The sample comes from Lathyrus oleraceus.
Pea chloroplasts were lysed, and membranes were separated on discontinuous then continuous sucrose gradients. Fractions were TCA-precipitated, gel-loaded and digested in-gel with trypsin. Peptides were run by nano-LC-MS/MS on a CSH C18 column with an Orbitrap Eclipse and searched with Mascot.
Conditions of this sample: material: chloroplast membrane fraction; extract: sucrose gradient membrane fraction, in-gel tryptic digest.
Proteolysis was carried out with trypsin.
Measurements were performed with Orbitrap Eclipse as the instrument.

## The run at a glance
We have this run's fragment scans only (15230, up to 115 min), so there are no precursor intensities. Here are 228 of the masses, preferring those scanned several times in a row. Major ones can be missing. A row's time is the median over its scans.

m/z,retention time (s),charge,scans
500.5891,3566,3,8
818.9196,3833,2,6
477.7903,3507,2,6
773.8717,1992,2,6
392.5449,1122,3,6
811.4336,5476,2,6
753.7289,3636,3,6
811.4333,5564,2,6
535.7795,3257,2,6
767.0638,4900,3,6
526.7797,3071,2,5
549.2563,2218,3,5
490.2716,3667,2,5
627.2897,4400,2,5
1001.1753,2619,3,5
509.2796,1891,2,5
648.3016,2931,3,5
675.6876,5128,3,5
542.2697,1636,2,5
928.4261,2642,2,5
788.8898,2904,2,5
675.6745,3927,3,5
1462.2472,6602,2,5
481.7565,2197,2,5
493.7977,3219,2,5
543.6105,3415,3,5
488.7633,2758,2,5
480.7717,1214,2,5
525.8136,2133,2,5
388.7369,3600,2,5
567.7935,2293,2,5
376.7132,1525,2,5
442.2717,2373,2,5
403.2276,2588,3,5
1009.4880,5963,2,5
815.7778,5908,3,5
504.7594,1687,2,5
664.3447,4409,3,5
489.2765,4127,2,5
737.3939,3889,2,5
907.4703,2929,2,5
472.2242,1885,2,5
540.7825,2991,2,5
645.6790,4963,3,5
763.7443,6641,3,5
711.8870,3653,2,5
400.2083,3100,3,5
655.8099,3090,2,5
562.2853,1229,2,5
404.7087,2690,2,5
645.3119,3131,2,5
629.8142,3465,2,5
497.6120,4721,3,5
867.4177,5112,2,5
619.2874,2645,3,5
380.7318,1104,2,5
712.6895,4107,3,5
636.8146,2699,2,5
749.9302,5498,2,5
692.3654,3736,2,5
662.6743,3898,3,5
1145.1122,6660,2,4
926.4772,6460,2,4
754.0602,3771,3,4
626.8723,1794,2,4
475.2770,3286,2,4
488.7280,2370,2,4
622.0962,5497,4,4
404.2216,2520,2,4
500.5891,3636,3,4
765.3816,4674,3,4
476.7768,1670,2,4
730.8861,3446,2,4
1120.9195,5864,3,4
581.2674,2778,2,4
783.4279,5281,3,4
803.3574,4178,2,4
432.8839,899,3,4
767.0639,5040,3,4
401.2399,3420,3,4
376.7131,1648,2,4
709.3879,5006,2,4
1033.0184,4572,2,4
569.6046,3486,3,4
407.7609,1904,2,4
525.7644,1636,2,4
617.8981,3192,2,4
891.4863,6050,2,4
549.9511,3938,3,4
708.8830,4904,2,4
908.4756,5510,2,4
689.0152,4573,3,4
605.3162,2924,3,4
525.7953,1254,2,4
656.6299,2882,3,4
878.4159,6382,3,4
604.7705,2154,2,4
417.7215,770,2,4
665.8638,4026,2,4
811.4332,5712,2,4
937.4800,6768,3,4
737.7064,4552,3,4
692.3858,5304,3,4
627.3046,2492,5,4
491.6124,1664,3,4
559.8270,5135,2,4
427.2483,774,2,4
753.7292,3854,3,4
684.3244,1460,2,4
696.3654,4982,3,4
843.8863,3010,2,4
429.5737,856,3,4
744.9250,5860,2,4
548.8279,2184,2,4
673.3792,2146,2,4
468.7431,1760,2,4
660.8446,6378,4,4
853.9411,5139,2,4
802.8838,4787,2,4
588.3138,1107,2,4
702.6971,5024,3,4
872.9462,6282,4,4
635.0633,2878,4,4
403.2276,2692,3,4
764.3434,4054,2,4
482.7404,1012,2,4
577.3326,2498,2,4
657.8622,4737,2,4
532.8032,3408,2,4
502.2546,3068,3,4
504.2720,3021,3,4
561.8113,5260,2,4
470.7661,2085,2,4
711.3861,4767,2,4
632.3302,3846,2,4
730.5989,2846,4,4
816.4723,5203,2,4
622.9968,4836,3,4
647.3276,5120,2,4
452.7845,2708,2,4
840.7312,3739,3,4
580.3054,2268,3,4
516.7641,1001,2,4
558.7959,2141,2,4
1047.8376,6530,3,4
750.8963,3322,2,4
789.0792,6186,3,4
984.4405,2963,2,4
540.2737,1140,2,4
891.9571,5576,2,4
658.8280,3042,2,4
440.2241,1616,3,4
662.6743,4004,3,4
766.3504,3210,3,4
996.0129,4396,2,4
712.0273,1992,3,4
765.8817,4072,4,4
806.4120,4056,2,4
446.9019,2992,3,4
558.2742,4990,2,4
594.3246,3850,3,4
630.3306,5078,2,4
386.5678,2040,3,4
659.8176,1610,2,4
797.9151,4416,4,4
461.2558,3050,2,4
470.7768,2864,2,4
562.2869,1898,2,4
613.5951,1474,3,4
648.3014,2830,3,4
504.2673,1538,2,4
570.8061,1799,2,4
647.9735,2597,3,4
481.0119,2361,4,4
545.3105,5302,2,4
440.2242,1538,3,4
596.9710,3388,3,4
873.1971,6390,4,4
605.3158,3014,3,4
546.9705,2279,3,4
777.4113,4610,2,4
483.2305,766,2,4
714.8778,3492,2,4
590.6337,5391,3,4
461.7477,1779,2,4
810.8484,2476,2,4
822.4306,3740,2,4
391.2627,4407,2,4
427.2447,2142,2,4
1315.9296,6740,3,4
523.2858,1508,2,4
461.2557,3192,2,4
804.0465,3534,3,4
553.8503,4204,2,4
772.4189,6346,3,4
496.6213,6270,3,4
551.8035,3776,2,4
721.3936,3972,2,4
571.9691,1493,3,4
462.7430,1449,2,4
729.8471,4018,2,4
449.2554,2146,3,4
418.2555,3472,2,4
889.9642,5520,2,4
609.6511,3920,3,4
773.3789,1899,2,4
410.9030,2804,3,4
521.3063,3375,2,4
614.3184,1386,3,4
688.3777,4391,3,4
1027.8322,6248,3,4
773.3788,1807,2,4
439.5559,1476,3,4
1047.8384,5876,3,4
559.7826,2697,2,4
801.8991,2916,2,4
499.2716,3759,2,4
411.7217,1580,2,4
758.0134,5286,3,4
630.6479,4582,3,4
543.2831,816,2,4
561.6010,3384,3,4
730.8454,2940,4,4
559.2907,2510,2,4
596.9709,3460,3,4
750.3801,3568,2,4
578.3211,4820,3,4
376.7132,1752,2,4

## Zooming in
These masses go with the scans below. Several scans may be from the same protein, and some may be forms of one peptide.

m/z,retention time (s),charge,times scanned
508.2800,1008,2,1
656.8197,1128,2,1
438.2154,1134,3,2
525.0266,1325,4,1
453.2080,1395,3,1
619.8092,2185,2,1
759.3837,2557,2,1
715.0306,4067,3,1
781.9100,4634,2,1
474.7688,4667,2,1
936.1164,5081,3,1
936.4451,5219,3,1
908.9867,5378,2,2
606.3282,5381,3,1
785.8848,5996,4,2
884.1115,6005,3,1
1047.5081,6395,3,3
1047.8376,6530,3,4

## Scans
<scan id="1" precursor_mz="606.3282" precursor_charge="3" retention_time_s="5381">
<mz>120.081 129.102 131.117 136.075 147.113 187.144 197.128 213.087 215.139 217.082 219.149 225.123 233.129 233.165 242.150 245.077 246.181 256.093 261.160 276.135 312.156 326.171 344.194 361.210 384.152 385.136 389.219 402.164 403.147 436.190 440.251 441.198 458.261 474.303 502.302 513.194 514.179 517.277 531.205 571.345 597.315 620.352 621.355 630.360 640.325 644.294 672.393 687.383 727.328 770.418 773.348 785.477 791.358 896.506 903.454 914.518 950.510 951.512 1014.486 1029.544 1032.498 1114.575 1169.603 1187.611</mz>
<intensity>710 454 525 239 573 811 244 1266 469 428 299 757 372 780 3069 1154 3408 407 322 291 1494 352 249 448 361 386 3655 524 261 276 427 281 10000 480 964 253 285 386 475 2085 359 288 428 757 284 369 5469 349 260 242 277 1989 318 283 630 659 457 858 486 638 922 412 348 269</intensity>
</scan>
Candidate: IQFIQGTDELTIPDVK
Posterior probability: 0.99
Next best: -
Source protein: Photosystem II reaction center Psb28 protein (KIW84_061754, A0A9D5A4L6)
Peak labels:
120.081	immonium F
129.102	y1-H2O
147.113	y1
187.144	internal LT-CO
197.128	internal LT-H2O
213.087	internal PD
215.139	internal LT
217.082	internal TD
225.123	b2-NH3
233.165	internal FI-CO
242.150	b2
245.077	internal DE
246.181	y2
261.160	internal FI
276.135	internal QF
312.156	internal PDV
326.171	internal IPD
361.210	y3
389.219	b3
402.164	internal QGTD
403.147	internal GTDE
440.251	y4-H2O
458.261	y4
502.302	b4
517.277	internal QFIQ
571.345	y5
630.360	b5
672.393	y6
687.383	b6
770.418	b7-H2O
785.477	y7
896.506	y8-H2O
903.454	b8
914.518	y8
1014.486	b9-H2O
1029.544	y9
1032.498	b9
1169.603	y11-H2O
1187.611	y11

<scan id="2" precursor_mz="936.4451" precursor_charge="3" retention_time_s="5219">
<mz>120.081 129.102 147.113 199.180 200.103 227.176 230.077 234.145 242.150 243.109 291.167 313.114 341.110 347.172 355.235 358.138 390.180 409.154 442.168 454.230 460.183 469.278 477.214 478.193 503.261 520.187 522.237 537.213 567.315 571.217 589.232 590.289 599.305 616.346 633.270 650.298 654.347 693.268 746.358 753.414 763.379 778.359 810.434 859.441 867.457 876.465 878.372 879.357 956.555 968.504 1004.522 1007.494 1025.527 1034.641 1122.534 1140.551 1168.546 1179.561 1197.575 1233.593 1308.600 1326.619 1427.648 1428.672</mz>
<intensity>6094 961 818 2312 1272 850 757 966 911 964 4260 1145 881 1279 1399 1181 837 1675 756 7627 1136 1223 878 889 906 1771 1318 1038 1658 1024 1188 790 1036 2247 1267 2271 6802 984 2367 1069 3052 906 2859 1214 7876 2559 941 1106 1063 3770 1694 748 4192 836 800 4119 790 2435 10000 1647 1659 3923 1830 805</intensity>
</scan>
Candidate: IIQNFM[Oxidation]IQGGDFTEGN[Deamidated]GTGGVSIYGSK
Posterior probability: 0.99
Next best: -
Source protein: Peptidyl-prolyl cis-trans isomerase (KIW84_064279, A0A9D4WB51)
Peak labels:
120.081	immonium F
129.102	y1-H2O
147.113	y1
199.180	a2
227.176	b2
230.077	internal GGD
234.145	y2
242.150	internal IQ
243.109	internal QN
291.167	y3
355.235	b3
358.138	internal QGGD
390.180	internal QNF
409.154	internal NFM[Oxidation]
454.230	y4
469.278	b4
503.261	internal IQNF
522.237	internal NFM[Oxidation]I
537.213	internal QNFM[Oxidation]
567.315	y5
590.289	y13-H2O(2+)
616.346	b5
654.347	y6
746.358	b6-NH3
753.414	y7
763.379	b6
810.434	y8
859.441	b7-NH3
867.457	y9
876.465	b7
968.504	y10
1004.522	b8
1025.527	y11
1122.534	y12-H2O
1140.551	y12
1179.561	y13-H2O
1197.575	y13
1233.593	b11
1308.600	y14-H2O
1326.619	y14

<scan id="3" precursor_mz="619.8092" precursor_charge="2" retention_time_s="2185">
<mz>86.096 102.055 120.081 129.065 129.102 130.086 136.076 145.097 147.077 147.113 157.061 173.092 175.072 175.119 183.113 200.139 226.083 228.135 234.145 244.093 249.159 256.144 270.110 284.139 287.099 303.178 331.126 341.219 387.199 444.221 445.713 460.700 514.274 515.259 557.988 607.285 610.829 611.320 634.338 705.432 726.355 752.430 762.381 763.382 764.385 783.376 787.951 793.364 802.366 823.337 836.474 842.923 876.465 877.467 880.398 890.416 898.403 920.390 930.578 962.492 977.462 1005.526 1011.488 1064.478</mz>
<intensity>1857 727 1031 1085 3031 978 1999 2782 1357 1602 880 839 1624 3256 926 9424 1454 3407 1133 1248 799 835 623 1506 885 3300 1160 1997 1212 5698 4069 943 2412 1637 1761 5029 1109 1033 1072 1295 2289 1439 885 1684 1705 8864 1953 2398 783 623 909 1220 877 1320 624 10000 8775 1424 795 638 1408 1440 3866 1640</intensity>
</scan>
Candidate: NLIDGPNPN[Deamidated]QR
Posterior probability: 0.55
Next best: NLIDGPN[Deamidated]PNQR (0.35)
Source protein: Translocase of chloroplast 34 (TOC34, Q41009)
Peak labels, assuming the first:
86.096	immonium L/I
175.119	y1
200.139	a2
228.135	b2
270.110	internal DGP
303.178	y2
341.219	b3
515.259	y4
726.355	y6
783.376	y7
880.398	y8-H2O
898.403	y8
1011.488	y9

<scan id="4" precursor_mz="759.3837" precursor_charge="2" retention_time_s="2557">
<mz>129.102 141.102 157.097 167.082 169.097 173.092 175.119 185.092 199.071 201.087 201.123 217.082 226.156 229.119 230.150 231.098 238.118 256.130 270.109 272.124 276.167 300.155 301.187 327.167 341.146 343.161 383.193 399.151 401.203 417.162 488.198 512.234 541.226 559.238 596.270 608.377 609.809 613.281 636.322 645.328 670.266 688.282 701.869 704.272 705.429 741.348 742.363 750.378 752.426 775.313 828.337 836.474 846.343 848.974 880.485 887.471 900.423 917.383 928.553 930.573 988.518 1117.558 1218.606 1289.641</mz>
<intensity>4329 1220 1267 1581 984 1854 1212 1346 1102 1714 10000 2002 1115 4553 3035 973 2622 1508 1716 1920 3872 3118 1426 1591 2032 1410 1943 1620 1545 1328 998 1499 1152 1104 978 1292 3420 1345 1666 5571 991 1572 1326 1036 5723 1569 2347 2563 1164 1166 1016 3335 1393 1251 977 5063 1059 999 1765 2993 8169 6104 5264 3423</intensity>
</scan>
Candidate: DIATETKPAWETR
Posterior probability: 0.99
Next best: -
Source protein: Translocase of chloroplast 34 (TOC34, Q41009)
Peak labels:
141.102	internal PA-CO
169.097	internal PA
173.092	internal AT
175.119	y1
201.123	a2
226.156	internal KP
229.119	b2
230.150	internal TK
231.098	internal TE
276.167	y2
300.155	b3
383.193	b4-H2O
401.203	b4
512.234	b5-H2O
609.809	y10(2+)
613.281	b6-H2O
636.322	y11-H2O(2+)
645.328	y11(2+)
701.869	y12(2+)
742.363	b7-NH3
750.378	parent-H2O(2+)
887.471	y7
988.518	y8
1117.558	y9
1218.606	y10
1289.641	y11

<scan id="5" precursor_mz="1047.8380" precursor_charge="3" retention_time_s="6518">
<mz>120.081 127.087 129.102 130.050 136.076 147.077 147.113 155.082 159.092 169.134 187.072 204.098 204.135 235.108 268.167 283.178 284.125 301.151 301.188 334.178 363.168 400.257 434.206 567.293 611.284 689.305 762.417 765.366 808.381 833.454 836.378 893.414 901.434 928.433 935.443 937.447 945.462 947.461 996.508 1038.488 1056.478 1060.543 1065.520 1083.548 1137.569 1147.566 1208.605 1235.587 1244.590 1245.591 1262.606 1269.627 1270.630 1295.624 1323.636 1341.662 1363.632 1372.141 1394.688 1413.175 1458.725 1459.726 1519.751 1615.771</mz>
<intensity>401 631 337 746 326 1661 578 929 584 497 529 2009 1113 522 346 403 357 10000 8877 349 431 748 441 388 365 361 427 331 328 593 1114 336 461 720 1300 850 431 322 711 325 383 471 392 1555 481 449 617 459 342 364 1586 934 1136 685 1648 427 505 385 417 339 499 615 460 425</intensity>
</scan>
Candidate: GPLENLADHLSDPVNNN[Deamidated]AWSYATNFVPGK
Posterior probability: 0.35
Next best: GPLENLADHLSDPVN[Deamidated]NNAWSYATNFVPGK (0.30); GPLENLADHLSDPVNN[Deamidated]NAWSYATNFVPGK (0.25); GPLENLADHLSDPVNNNAWSYATNFVPGK with an M+1 precursor (0.05)
Source protein: Chlorophyll a-b binding protein 8, chloroplastic (CAB8, P27490)
Peak labels, assuming the first:
120.081	immonium F
127.087	a2
129.102	y1-H2O
136.076	immonium Y
147.113	y1
155.082	b2
159.092	immonium W
187.072	internal AD
204.135	y2
235.108	internal YA
268.167	b3
283.178	y3-H2O
301.188	y3
363.168	internal TNF
400.257	y4
434.206	internal ATNF
762.417	y7
833.454	y8
928.433	b18-NH3(2+)
947.461	b9
996.508	y9
1060.543	b10
1083.548	y10
1147.566	b11
1244.590	b12-H2O
1245.591	b12-H2O+i
1262.606	b12
1269.627	y11
1270.630	y11+i
1323.636	y12-NH3
1458.725	b14
1459.726	b14+i

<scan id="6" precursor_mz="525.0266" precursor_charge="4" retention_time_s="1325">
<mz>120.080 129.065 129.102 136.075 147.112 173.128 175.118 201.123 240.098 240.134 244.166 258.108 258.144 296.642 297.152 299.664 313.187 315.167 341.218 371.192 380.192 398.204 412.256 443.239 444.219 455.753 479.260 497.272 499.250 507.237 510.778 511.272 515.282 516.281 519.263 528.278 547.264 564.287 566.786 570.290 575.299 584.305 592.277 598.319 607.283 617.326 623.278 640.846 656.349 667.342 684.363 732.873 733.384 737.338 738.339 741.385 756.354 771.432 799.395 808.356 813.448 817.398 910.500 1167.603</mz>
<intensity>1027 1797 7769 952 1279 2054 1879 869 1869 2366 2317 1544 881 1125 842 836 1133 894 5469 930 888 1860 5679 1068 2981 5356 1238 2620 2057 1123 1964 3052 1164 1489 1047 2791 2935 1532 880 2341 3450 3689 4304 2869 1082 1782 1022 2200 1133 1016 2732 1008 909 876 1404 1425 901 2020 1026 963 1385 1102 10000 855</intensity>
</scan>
Candidate: EKGTVTNSIEQPSKADAPPK
Posterior probability: 0.99
Next best: -
Source protein: Transmembrane protein (KIW84_042992, A0A9D4XG29)
Peak labels:
129.102	y1-H2O
147.112	y1
173.128	internal TV-CO
201.123	internal TV
240.098	internal EQ-H2O
240.134	b2-H2O
244.166	y2
258.108	internal EQ
258.144	b2
297.152	b3-H2O
299.664	y6(2+)
313.187	internal PSK
315.167	b3
341.218	y3
371.192	internal IEQ
398.204	b4-H2O
412.256	y4
455.753	y9(2+)
497.272	b5-H2O
499.250	internal PSKAD
510.778	y10-H2O(2+)
511.272	y10-NH3(2+)
515.282	b5
528.278	y15(3+)
570.290	internal PSKADA
575.299	y11-H2O(2+)
584.305	y11(2+)
598.319	y6
640.846	y12(2+)
684.363	y13(2+)
732.873	y14-NH3(2+)
741.385	y14(2+)
799.395	b8-H2O
813.448	y8
817.398	b8
910.500	y9
1167.603	y11

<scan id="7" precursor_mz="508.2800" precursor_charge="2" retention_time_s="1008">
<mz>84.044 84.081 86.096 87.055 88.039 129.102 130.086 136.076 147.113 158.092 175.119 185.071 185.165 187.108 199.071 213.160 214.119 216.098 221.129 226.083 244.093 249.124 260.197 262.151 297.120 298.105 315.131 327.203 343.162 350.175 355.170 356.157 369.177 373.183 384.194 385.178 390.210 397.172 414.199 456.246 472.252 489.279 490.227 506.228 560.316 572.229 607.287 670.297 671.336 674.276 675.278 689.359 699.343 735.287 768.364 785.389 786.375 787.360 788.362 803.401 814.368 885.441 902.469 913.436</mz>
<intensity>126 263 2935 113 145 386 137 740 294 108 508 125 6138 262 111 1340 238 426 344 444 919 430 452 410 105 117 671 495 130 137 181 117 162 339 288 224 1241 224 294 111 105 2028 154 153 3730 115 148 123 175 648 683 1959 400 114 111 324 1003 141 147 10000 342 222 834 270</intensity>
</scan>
Candidate: LVNEAVQSR
Posterior probability: 0.99
Next best: -
Source protein: ATP-dependent Clp protease proteolytic subunit (KIW84_074315, A0A9D4VTQ9)
Peak labels:
84.044	immonium E-H2O
86.096	immonium L/I
87.055	immonium N
158.092	y1-NH3
175.119	y1
185.165	a2
213.160	b2
214.119	internal VN
216.098	internal QS
226.083	internal NE-H2O
244.093	internal NE
262.151	y2
297.120	internal NEA-H2O
315.131	internal NEA
327.203	b3
343.162	internal VNE
373.183	y3-NH3
390.210	y3
414.199	internal VNEA
456.246	b4
472.252	y4-NH3
489.279	y4
560.316	y5
689.359	y6
785.389	y7-H2O
786.375	y7-NH3
803.401	y7
885.441	y8-NH3
902.469	y8

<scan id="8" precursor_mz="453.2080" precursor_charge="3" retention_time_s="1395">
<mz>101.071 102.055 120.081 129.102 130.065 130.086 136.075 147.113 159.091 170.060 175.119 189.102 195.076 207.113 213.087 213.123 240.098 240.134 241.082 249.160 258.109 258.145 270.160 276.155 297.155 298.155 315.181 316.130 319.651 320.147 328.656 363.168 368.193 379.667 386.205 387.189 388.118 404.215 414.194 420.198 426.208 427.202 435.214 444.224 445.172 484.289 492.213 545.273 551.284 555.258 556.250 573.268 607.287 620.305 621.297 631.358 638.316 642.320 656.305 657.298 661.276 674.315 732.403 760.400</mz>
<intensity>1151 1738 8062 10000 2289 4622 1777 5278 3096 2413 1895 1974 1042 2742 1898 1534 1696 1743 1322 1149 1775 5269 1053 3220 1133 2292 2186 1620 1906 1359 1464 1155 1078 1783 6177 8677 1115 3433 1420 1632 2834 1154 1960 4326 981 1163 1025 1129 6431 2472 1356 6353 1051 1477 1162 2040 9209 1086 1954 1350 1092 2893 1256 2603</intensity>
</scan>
Candidate: KWEEM[Oxidation]SFQEK
Posterior probability: 0.99
Next best: -
Source protein: Transmembrane protein (KIW84_042992, A0A9D4XG29)
Peak labels:
101.071	immonium Q
102.055	immonium E
120.081	immonium F
129.102	y1-H2O
130.086	y1-NH3
147.113	y1
159.091	immonium W
240.098	internal QE-H2O
258.109	internal QE
258.145	y2-H2O
276.155	y2
298.155	b2-NH3
315.181	b2
316.130	internal WE
363.168	internal SFQ
386.205	y3-H2O
387.189	y3-NH3
404.215	y3
426.208	b3-H2O
427.202	b3-NH3
444.224	b3
445.172	internal WEE
492.213	internal SFQE
545.273	a4
551.284	y4
555.258	b4-H2O
573.268	b4
620.305	y5-H2O
621.297	y5-NH3
638.316	y5
656.305	b5-CH4SO

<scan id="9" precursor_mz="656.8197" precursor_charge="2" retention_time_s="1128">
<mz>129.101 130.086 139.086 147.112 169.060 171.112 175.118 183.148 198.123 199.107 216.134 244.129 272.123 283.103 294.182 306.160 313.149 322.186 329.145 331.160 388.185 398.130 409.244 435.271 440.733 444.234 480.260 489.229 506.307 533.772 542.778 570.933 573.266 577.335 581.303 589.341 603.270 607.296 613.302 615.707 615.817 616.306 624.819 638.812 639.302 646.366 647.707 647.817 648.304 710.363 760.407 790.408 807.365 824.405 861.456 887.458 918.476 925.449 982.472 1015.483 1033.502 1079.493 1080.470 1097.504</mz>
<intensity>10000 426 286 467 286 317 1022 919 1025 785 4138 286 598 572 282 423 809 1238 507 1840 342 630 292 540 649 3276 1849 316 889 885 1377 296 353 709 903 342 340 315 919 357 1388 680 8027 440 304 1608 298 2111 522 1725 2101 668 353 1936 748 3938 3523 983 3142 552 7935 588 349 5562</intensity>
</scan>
Candidate: SKDGTNGM[Oxidation]AIFR
Posterior probability: 0.99
Next best: -
Source protein: Photosystem II reaction center Psb28 protein (KIW84_061754, A0A9D5A4L6)
Peak labels:
175.118	y1
198.123	b2-H2O
199.107	b2-NH3
216.134	b2
313.149	b3-H2O
322.186	y2
331.160	b3
388.185	b4
435.271	y3
489.229	b5
506.307	y4
581.303	y11-CH4SO(2+)
589.341	y5-CH4SO
603.270	b6
613.302	y11(2+)
624.819	parent-CH4SO(2+)
646.366	y6-CH4SO
647.817	parent-H2O(2+)
648.304	parent-NH3(2+)
710.363	y6
760.407	y7-CH4SO
824.405	y7
861.456	y8-CH4SO
918.476	y9-CH4SO
925.449	y8
982.472	y9
1033.502	y10-CH4SO
1079.493	y10-H2O
1080.470	y10-NH3
1097.504	y10

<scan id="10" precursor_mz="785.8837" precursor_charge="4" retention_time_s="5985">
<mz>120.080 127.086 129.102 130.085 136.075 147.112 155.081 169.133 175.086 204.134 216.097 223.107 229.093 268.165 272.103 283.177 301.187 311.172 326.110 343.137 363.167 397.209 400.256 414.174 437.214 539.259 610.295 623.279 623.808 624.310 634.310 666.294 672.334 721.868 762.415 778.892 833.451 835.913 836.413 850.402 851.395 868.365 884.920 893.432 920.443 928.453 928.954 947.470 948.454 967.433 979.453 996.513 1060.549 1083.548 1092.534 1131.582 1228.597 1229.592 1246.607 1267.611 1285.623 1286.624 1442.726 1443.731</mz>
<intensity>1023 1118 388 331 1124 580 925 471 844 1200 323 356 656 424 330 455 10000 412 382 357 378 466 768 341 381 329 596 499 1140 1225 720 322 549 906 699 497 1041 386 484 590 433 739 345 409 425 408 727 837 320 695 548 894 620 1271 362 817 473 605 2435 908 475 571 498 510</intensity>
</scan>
Candidate: GPLENLADHLSDPVNNNAWSYATNFVPGK
Posterior probability: 0.90
Next best: -
Source protein: Chlorophyll a-b binding protein 8, chloroplastic (CAB8, P27490)
Peak labels:
120.080	immonium F
127.086	a2
129.102	y1-H2O
130.085	y1-NH3
136.075	immonium Y
147.112	y1
155.081	b2
204.134	y2
216.097	internal TN
229.093	internal NN
268.165	b3
283.177	y3-H2O
301.187	y3
311.172	internal PVN
343.137	internal NNN
363.167	internal TNF
397.209	b4
400.256	y4
414.174	internal NNNA
437.214	internal LADH
539.259	internal PVNNN
610.295	internal PVNNNA
762.415	y7
833.451	y8
996.513	y9
1060.549	b10
1083.548	y10

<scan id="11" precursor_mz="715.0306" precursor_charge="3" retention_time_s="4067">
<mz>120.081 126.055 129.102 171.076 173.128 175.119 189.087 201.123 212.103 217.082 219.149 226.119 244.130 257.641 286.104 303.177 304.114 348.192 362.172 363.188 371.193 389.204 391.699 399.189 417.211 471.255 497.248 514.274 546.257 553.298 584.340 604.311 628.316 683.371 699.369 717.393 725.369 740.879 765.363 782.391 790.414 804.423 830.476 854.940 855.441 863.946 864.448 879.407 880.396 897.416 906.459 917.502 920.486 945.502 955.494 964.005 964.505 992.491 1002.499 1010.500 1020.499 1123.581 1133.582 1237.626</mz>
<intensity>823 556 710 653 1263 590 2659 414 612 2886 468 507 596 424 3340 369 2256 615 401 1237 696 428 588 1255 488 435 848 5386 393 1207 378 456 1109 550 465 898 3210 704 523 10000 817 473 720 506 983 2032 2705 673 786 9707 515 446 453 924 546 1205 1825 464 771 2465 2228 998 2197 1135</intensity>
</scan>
Candidate: SESIFVDKNLIDGPNPNQR
Posterior probability: 0.99
Next best: -
Source protein: Translocase of chloroplast 34 (TOC34, Q41009)
Peak labels:
120.081	immonium F
173.128	internal SI-CO
175.119	y1
189.087	a2
201.123	internal SI
212.103	internal PN
217.082	b2
244.130	internal DK
257.641	y4(2+)
286.104	b3-H2O
303.177	y2
304.114	b3
348.192	internal SIF
362.172	internal FVD
363.188	y6(2+)
391.699	y7(2+)
399.189	b4-H2O
471.255	internal DKNL
497.248	y4-NH3
514.274	y4
546.257	b5-H2O
628.316	y5
683.371	y12(2+)
725.369	y6
740.879	y13(2+)
765.363	y7-NH3
782.391	y7
790.414	y14(2+)
855.441	y15-NH3(2+)
879.407	y8-H2O
880.396	y8-NH3
897.416	y8
906.459	b8
920.486	y16(2+)
955.494	y17-NH3(2+)
964.005	y17(2+)
964.505	y17(2+)+i
992.491	y9-H2O
1010.500	y9
1020.499	b9
1123.581	y10
1133.582	b10
1237.626	y11

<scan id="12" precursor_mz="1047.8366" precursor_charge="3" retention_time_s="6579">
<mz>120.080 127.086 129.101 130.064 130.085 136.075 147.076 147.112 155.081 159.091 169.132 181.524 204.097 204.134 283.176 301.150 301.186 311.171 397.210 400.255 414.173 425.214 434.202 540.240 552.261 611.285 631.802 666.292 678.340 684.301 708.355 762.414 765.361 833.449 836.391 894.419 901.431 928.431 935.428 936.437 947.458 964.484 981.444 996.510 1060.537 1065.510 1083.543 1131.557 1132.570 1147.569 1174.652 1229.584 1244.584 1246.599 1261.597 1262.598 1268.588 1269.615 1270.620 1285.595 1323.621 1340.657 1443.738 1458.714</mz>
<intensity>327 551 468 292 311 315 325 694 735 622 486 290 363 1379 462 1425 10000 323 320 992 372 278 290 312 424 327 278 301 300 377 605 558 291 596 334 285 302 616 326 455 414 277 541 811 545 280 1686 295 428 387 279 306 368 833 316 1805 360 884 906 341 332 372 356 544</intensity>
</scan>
Candidate: GPLENLADHLSDPVNNN[Deamidated]AWSYATNFVPGK
Posterior probability: 0.40
Next best: GPLENLADHLSDPVN[Deamidated]NNAWSYATNFVPGK (0.30); GPLENLADHLSDPVNN[Deamidated]NAWSYATNFVPGK (0.25)
Source protein: Chlorophyll a-b binding protein 8, chloroplastic (CAB8, P27490)
Peak labels, assuming the first:
120.080	immonium F
127.086	a2
129.101	y1-H2O
130.085	y1-NH3
136.075	immonium Y
147.112	y1
155.081	b2
159.091	immonium W
204.134	y2
283.176	y3-H2O
301.186	y3
311.171	internal PVN
397.210	b4
400.255	y4
425.214	internal PVNN
434.202	internal ATNF
540.240	internal PVNNN[Deamidated]
631.802	b12(2+)
678.340	b7-NH3
762.414	y7
833.449	y8
928.431	b18-NH3(2+)
947.458	b9
996.510	y9
1060.537	b10
1083.543	y10
1147.569	b11
1244.584	b12-H2O
1262.598	b12
1269.615	y11
1270.620	y11+i
1323.621	y12-NH3
1340.657	y12
1458.714	b14

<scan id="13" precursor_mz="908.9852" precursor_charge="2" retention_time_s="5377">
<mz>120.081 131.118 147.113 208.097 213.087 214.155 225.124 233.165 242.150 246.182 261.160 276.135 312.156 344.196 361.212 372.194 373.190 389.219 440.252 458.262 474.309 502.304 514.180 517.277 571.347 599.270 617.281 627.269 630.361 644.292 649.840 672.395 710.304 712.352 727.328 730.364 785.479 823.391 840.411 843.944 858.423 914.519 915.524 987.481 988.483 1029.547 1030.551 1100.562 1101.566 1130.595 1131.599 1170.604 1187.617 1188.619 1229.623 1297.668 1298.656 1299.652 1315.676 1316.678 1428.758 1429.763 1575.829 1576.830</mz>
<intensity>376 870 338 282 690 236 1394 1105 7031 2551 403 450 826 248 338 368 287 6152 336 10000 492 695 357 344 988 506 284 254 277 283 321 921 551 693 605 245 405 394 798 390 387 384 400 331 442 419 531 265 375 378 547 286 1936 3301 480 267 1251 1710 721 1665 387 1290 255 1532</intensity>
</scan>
The same neutral mass as scan 1, in a different charge state and at about the same time. The peaks in common include scan 1's y3, y4, y5, y6, y7, y8, y9 and y11.
Candidate: IQFIQGTDELTIPDVK
Posterior probability: 0.99
Next best: -
Source protein: Photosystem II reaction center Psb28 protein (KIW84_061754, A0A9D5A4L6)
Peak labels:
120.081	immonium F
147.113	y1
213.087	internal PD
214.155	a2
225.124	b2-NH3
233.165	internal FI-CO
242.150	b2
246.182	y2
261.160	internal FI
276.135	internal QF
312.156	internal PDV
361.212	y3
372.194	b3-NH3
389.219	b3
440.252	y4-H2O
458.262	y4
474.309	a4
502.304	b4
517.277	internal QFIQ
571.347	y5
630.361	b5
672.395	y6
785.479	y7
914.519	y8
915.524	y8+i
1029.547	y9
1030.551	y9+i
1130.595	y10
1187.617	y11
1297.668	y12-H2O
1298.656	y12-NH3
1299.652	y12-NH3+i
1315.676	y12
1428.758	y13
1575.829	y14

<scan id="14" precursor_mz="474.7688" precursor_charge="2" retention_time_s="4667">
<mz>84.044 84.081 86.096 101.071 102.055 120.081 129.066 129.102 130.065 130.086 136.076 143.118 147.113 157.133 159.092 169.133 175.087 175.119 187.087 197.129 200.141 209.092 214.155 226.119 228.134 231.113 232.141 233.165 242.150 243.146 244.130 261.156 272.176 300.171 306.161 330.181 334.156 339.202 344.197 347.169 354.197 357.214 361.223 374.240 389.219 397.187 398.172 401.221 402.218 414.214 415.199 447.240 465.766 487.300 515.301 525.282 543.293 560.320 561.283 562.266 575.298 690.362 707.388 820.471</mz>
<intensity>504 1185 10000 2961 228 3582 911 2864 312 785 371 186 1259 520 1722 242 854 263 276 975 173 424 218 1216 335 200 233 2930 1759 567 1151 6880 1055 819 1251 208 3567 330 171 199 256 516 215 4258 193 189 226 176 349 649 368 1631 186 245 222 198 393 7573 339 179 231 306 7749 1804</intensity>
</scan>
Candidate: GALFWLNK
Posterior probability: 0.99
Next best: -
Source protein: Transmembrane protein (KIW84_042992, A0A9D4XG29)
Peak labels:
84.081	immonium K-NH3
86.096	immonium L/I
101.071	a2
120.081	immonium F
129.066	b2
129.102	y1-H2O
130.086	y1-NH3
147.113	y1
159.092	immonium W
200.141	internal LN-CO
214.155	a3
228.134	internal LN
242.150	b3
243.146	y2-H2O
244.130	y2-NH3
261.156	y2
272.176	internal WL-CO
300.171	internal WL
306.161	internal FW-CO
334.156	internal FW
354.197	y5(2+)
357.214	y3-NH3
361.223	a4
374.240	y3
389.219	b4
414.214	internal WLN
447.240	internal LFW
465.766	parent-H2O(2+)
543.293	y4-NH3
560.320	y4
561.283	internal FWLN
575.298	b5
690.362	y5-NH3
707.388	y5
820.471	y6

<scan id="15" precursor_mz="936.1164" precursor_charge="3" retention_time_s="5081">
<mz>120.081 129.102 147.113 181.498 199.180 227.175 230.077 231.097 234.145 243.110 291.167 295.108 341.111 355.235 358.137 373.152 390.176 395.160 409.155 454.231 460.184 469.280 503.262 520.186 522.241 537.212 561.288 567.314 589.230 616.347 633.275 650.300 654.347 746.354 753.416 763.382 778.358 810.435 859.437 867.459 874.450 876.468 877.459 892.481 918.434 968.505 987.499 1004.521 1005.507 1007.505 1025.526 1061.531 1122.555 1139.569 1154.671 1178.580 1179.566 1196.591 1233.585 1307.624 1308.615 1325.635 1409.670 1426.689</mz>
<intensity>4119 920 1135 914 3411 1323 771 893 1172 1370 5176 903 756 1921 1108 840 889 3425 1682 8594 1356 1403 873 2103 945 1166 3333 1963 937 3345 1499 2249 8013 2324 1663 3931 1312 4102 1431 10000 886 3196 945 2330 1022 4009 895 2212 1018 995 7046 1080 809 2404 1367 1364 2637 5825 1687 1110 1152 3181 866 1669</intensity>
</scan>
Compared with scan 2, the neutral mass is about 0.99 Da lighter. Shared peaks include scan 2's y4, y5, y6, y7, y8, y9, y10 and y11. Moved by the same mass: that scan's y12 to 1139.569, y13 to 1196.591, y14 to 1325.635.
Candidate: IIQNFM[Oxidation]IQGGDFTEGNGTGGVSIYGSK
Posterior probability: 0.99
Next best: -
Source protein: Peptidyl-prolyl cis-trans isomerase (KIW84_064279, A0A9D4WB51)
Peak labels:
120.081	immonium F
129.102	y1-H2O
147.113	y1
199.180	a2
227.175	b2
230.077	internal GGD
231.097	internal TE
234.145	y2
243.110	internal QN
291.167	y3
355.235	b3
358.137	internal QGGD
390.176	internal QNF
409.155	internal NFM[Oxidation]
454.231	y4
469.280	b4
503.262	internal IQNF
522.241	internal NFM[Oxidation]I
537.212	internal QNFM[Oxidation]
561.288	y12-H2O(2+)
567.314	y5
616.347	b5
654.347	y6
746.354	b6-NH3
753.416	y7
763.382	b6
810.435	y8
859.437	b7-NH3
867.459	y9
876.468	b7
968.505	y10
987.499	b8-NH3
1004.521	b8
1025.526	y11
1139.569	y12
1178.580	y13-H2O
1179.566	y13-NH3
1196.591	y13
1233.585	b11
1307.624	y14-H2O
1308.615	y14-NH3
1325.635	y14
1426.689	y15

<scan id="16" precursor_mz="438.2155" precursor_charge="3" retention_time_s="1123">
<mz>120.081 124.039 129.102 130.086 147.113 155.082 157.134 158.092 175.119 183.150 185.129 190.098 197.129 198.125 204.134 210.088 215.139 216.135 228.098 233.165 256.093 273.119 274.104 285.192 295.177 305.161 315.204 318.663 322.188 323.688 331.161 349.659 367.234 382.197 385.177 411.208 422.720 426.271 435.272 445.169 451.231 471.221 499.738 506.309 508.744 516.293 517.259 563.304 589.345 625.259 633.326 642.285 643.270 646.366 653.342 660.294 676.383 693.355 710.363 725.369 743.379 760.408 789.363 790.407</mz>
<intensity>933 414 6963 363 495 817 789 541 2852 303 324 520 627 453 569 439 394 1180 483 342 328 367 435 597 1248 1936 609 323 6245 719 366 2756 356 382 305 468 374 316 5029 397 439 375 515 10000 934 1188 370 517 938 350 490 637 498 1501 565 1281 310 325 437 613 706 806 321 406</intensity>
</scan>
The same neutral mass as scan 9, in a different charge state and at about the same time. The peaks in common include scan 9's b2, b3, y1, y2, y3, y4 and y6.
Candidate: SKDGTNGM[Oxidation]AIFR
Posterior probability: 0.98
Next best: -
Source protein: Photosystem II reaction center Psb28 protein (KIW84_061754, A0A9D5A4L6)
Peak labels:
120.081	immonium F
157.134	internal AI-CO
158.092	y1-NH3
175.119	y1
185.129	internal AI
198.125	b2-H2O
216.135	b2
256.093	internal DGT-H2O
273.119	internal GTN
274.104	internal DGT
305.161	y2-NH3
318.663	y5-NH3(2+)
322.188	y2
331.161	b3
435.272	y3
471.221	b5-H2O
506.309	y4
589.345	y5-CH4SO
642.285	b7-H2O
643.270	b7-NH3
646.366	y6-CH4SO
653.342	y5
660.294	b7
710.363	y6
760.408	y7-CH4SO

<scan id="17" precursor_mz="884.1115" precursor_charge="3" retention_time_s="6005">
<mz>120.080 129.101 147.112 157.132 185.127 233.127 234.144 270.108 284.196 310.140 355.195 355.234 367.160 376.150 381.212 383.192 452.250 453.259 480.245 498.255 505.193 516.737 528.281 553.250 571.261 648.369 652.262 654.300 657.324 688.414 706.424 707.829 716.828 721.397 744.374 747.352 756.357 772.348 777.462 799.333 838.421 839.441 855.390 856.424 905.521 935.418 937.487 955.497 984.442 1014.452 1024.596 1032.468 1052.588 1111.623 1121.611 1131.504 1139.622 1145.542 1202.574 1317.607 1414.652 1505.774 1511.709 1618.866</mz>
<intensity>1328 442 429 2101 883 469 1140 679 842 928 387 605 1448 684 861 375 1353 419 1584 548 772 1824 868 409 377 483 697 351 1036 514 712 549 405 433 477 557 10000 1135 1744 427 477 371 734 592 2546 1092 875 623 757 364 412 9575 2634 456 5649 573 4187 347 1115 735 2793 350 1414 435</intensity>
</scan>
Candidate: AIVALTHAQFSPPDGLPYDEFFSK
Posterior probability: 0.99
Next best: -
Source protein: Translocase of chloroplast 34 (TOC34, Q41009)
Peak labels:
120.080	immonium F
129.101	y1-H2O
147.112	y1
157.132	a2
185.127	b2
234.144	y2
270.108	internal PDG
284.196	b3
310.140	internal PPD
355.234	b4
367.160	internal PPDG
376.150	internal PYD
381.212	y3
383.192	internal PDGL
453.259	b9(2+)
480.245	internal PPDGL
505.193	internal PYDE
516.737	y8(2+)
528.281	y4
652.262	internal PYDEF
657.324	y5
688.414	b7-H2O
706.424	b7
707.829	y12(2+)
747.352	y13-H2O(2+)
756.357	y13(2+)
772.348	y6
777.462	b8
799.333	internal PYDEFF
905.521	b9
935.418	y7
1014.452	y8-H2O
1024.596	a10
1032.468	y8
1052.588	b10
1111.623	a11
1121.611	b11-H2O
1139.622	b11
1145.542	y9
1202.574	y10
1317.607	y11
1414.652	y12
1505.774	b15
1511.709	y13
1618.866	b16

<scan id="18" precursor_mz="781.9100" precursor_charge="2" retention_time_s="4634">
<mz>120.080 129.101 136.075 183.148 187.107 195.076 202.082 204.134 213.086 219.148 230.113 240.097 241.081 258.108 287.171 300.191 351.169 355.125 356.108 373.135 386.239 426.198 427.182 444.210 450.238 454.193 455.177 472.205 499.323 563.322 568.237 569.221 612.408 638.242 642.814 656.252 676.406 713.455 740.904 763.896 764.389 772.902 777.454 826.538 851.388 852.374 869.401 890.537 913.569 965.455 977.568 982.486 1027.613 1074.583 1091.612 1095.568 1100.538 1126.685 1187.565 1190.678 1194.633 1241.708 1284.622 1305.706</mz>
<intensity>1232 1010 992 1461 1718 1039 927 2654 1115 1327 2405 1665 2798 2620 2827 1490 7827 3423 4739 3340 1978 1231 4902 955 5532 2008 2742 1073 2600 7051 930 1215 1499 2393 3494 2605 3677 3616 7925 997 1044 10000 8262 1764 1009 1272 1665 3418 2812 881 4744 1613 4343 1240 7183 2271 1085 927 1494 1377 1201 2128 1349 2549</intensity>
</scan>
Candidate: QEDVNSLTILVM[Oxidation]GK
Posterior probability: 0.99
Next best: -
Source protein: Translocase of chloroplast 34 (TOC34, Q41009)
Peak labels:
129.101	y1-H2O
187.107	y2-NH3
202.082	internal NS
204.134	y2
230.113	a2
240.097	b2-H2O
241.081	b2-NH3
258.108	b2
287.171	y3-CH4SO
351.169	y3
355.125	b3-H2O
356.108	b3-NH3
373.135	b3
386.239	y4-CH4SO
444.210	a4
450.238	y4
454.193	b4-H2O
455.177	b4-NH3
472.205	b4
499.323	y5-CH4SO
563.322	y5
568.237	b5-H2O
569.221	b5-NH3
612.408	y6-CH4SO
656.252	b6-NH3
676.406	y6
713.455	y7-CH4SO
772.902	parent-H2O(2+)
777.454	y7
826.538	y8-CH4SO
869.401	b8-H2O
890.537	y8
913.569	y9-CH4SO
977.568	y9
982.486	b9-H2O
1027.613	y10-CH4SO
1074.583	y10-NH3
1091.612	y10
1095.568	b10-H2O
1126.685	y11-CH4SO
1190.678	y11
1194.633	b11-H2O
1241.708	y12-CH4SO
1305.706	y12

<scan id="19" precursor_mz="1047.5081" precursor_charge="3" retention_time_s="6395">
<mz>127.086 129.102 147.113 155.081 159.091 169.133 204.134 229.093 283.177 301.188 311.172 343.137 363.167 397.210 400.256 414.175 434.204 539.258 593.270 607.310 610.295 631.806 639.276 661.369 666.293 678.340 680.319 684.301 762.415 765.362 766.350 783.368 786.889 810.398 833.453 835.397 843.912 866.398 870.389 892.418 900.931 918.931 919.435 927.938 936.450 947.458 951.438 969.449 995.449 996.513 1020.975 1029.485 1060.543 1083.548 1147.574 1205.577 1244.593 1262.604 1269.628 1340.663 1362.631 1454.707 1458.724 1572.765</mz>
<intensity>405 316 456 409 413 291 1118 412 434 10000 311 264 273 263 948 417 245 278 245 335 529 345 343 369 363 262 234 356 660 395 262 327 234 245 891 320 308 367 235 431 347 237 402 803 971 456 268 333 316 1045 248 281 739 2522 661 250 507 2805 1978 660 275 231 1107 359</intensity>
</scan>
The same neutral mass as scan 10, in a different charge state, but 7 min later. The peaks in common include scan 10's y1, y2, y3, y4, y7, y8, y9 and y10.
Candidate: GPLENLADHLSDPVNNNAWSYATNFVPGK
Posterior probability: 0.99
Next best: -
Source protein: Chlorophyll a-b binding protein 8, chloroplastic (CAB8, P27490)
Peak labels:
127.086	a2
129.102	y1-H2O
147.113	y1
155.081	b2
159.091	immonium W
204.134	y2
229.093	internal NN
283.177	y3-H2O
301.188	y3
311.172	internal PVN
343.137	internal NNN
363.167	internal TNF
397.210	b4
400.256	y4
414.175	internal NNNA
434.204	internal ATNF
539.258	internal PVNNN
607.310	b6-NH3
610.295	internal PVNNNA
631.806	b12(2+)
661.369	y6
678.340	b7-NH3
762.415	y7
786.889	b15(2+)
810.398	b8
833.453	y8
835.397	b16-NH3(2+)
843.912	b16(2+)
892.418	b17-NH3(2+)
900.931	b17(2+)
927.938	b18-NH3(2+)
936.450	b18(2+)
947.458	b9
996.513	y9
1020.975	b19-NH3(2+)
1029.485	b19(2+)
1060.543	b10
1083.548	y10
1147.574	b11
1244.593	b12-H2O
1262.604	b12
1269.628	y11
1340.663	y12
1362.631	b25-NH3(2+)
1454.707	y13
1458.724	b14
1572.765	b15

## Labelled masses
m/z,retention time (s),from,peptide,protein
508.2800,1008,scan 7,LVNEAVQSR,ATP-dependent Clp protease proteolytic subunit (A0A9D4VTQ9)
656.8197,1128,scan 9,SKDGTNGM[Oxidation]AIFR,Photosystem II reaction center Psb28 protein (A0A9D5A4L6)
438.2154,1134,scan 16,SKDGTNGM[Oxidation]AIFR,Photosystem II reaction center Psb28 protein (A0A9D5A4L6)
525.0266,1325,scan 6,EKGTVTNSIEQPSKADAPPK,Transmembrane protein (A0A9D4XG29)
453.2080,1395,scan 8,KWEEM[Oxidation]SFQEK,Transmembrane protein (A0A9D4XG29)
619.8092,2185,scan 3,NLIDGPNPN[Deamidated]QR (site uncertain),TOC34
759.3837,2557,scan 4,DIATETKPAWETR,TOC34
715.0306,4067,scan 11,SESIFVDKNLIDGPNPNQR,TOC34
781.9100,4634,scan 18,QEDVNSLTILVM[Oxidation]GK,TOC34
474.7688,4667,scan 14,GALFWLNK,Transmembrane protein (A0A9D4XG29)
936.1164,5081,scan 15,IIQNFM[Oxidation]IQGGDFTEGNGTGGVSIYGSK,Peptidyl-prolyl cis-trans isomerase (A0A9D4WB51)
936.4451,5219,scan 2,IIQNFM[Oxidation]IQGGDFTEGN[Deamidated]GTGGVSIYGSK,Peptidyl-prolyl cis-trans isomerase (A0A9D4WB51)
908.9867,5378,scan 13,IQFIQGTDELTIPDVK,Photosystem II reaction center Psb28 protein (A0A9D5A4L6)
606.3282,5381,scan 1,IQFIQGTDELTIPDVK,Photosystem II reaction center Psb28 protein (A0A9D5A4L6)
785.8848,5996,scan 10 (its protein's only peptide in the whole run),GPLENLADHLSDPVNNNAWSYATNFVPGK,CAB8 (rests on one peptide)
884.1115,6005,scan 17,AIVALTHAQFSPPDGLPYDEFFSK,TOC34
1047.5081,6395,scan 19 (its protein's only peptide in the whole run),GPLENLADHLSDPVNNNAWSYATNFVPGK,CAB8 (rests on one peptide)
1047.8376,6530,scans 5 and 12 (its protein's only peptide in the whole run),GPLENLADHLSDPVNNN[Deamidated]AWSYATNFVPGK (site uncertain),CAB8 (rests on one peptide)

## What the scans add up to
- Scans 1, 9, 13 and 16: 2 peptides of Photosystem II reaction center Psb28 protein (KIW84_061754, A0A9D5A4L6). These scans cover residues 75-90 and 94-105 of its 183 residues.
- Scans 3, 4, 11, 17 and 18: 5 peptides of Translocase of chloroplast 34 (TOC34, Q41009). These scans cover residues 34-47, 157-180, 247-265 and 292-304 of its 310 residues.
- Scans 6, 8 and 14: 3 peptides of Transmembrane protein (KIW84_042992, A0A9D4XG29). These scans cover residues 97-126 and 136-143 of its 184 residues.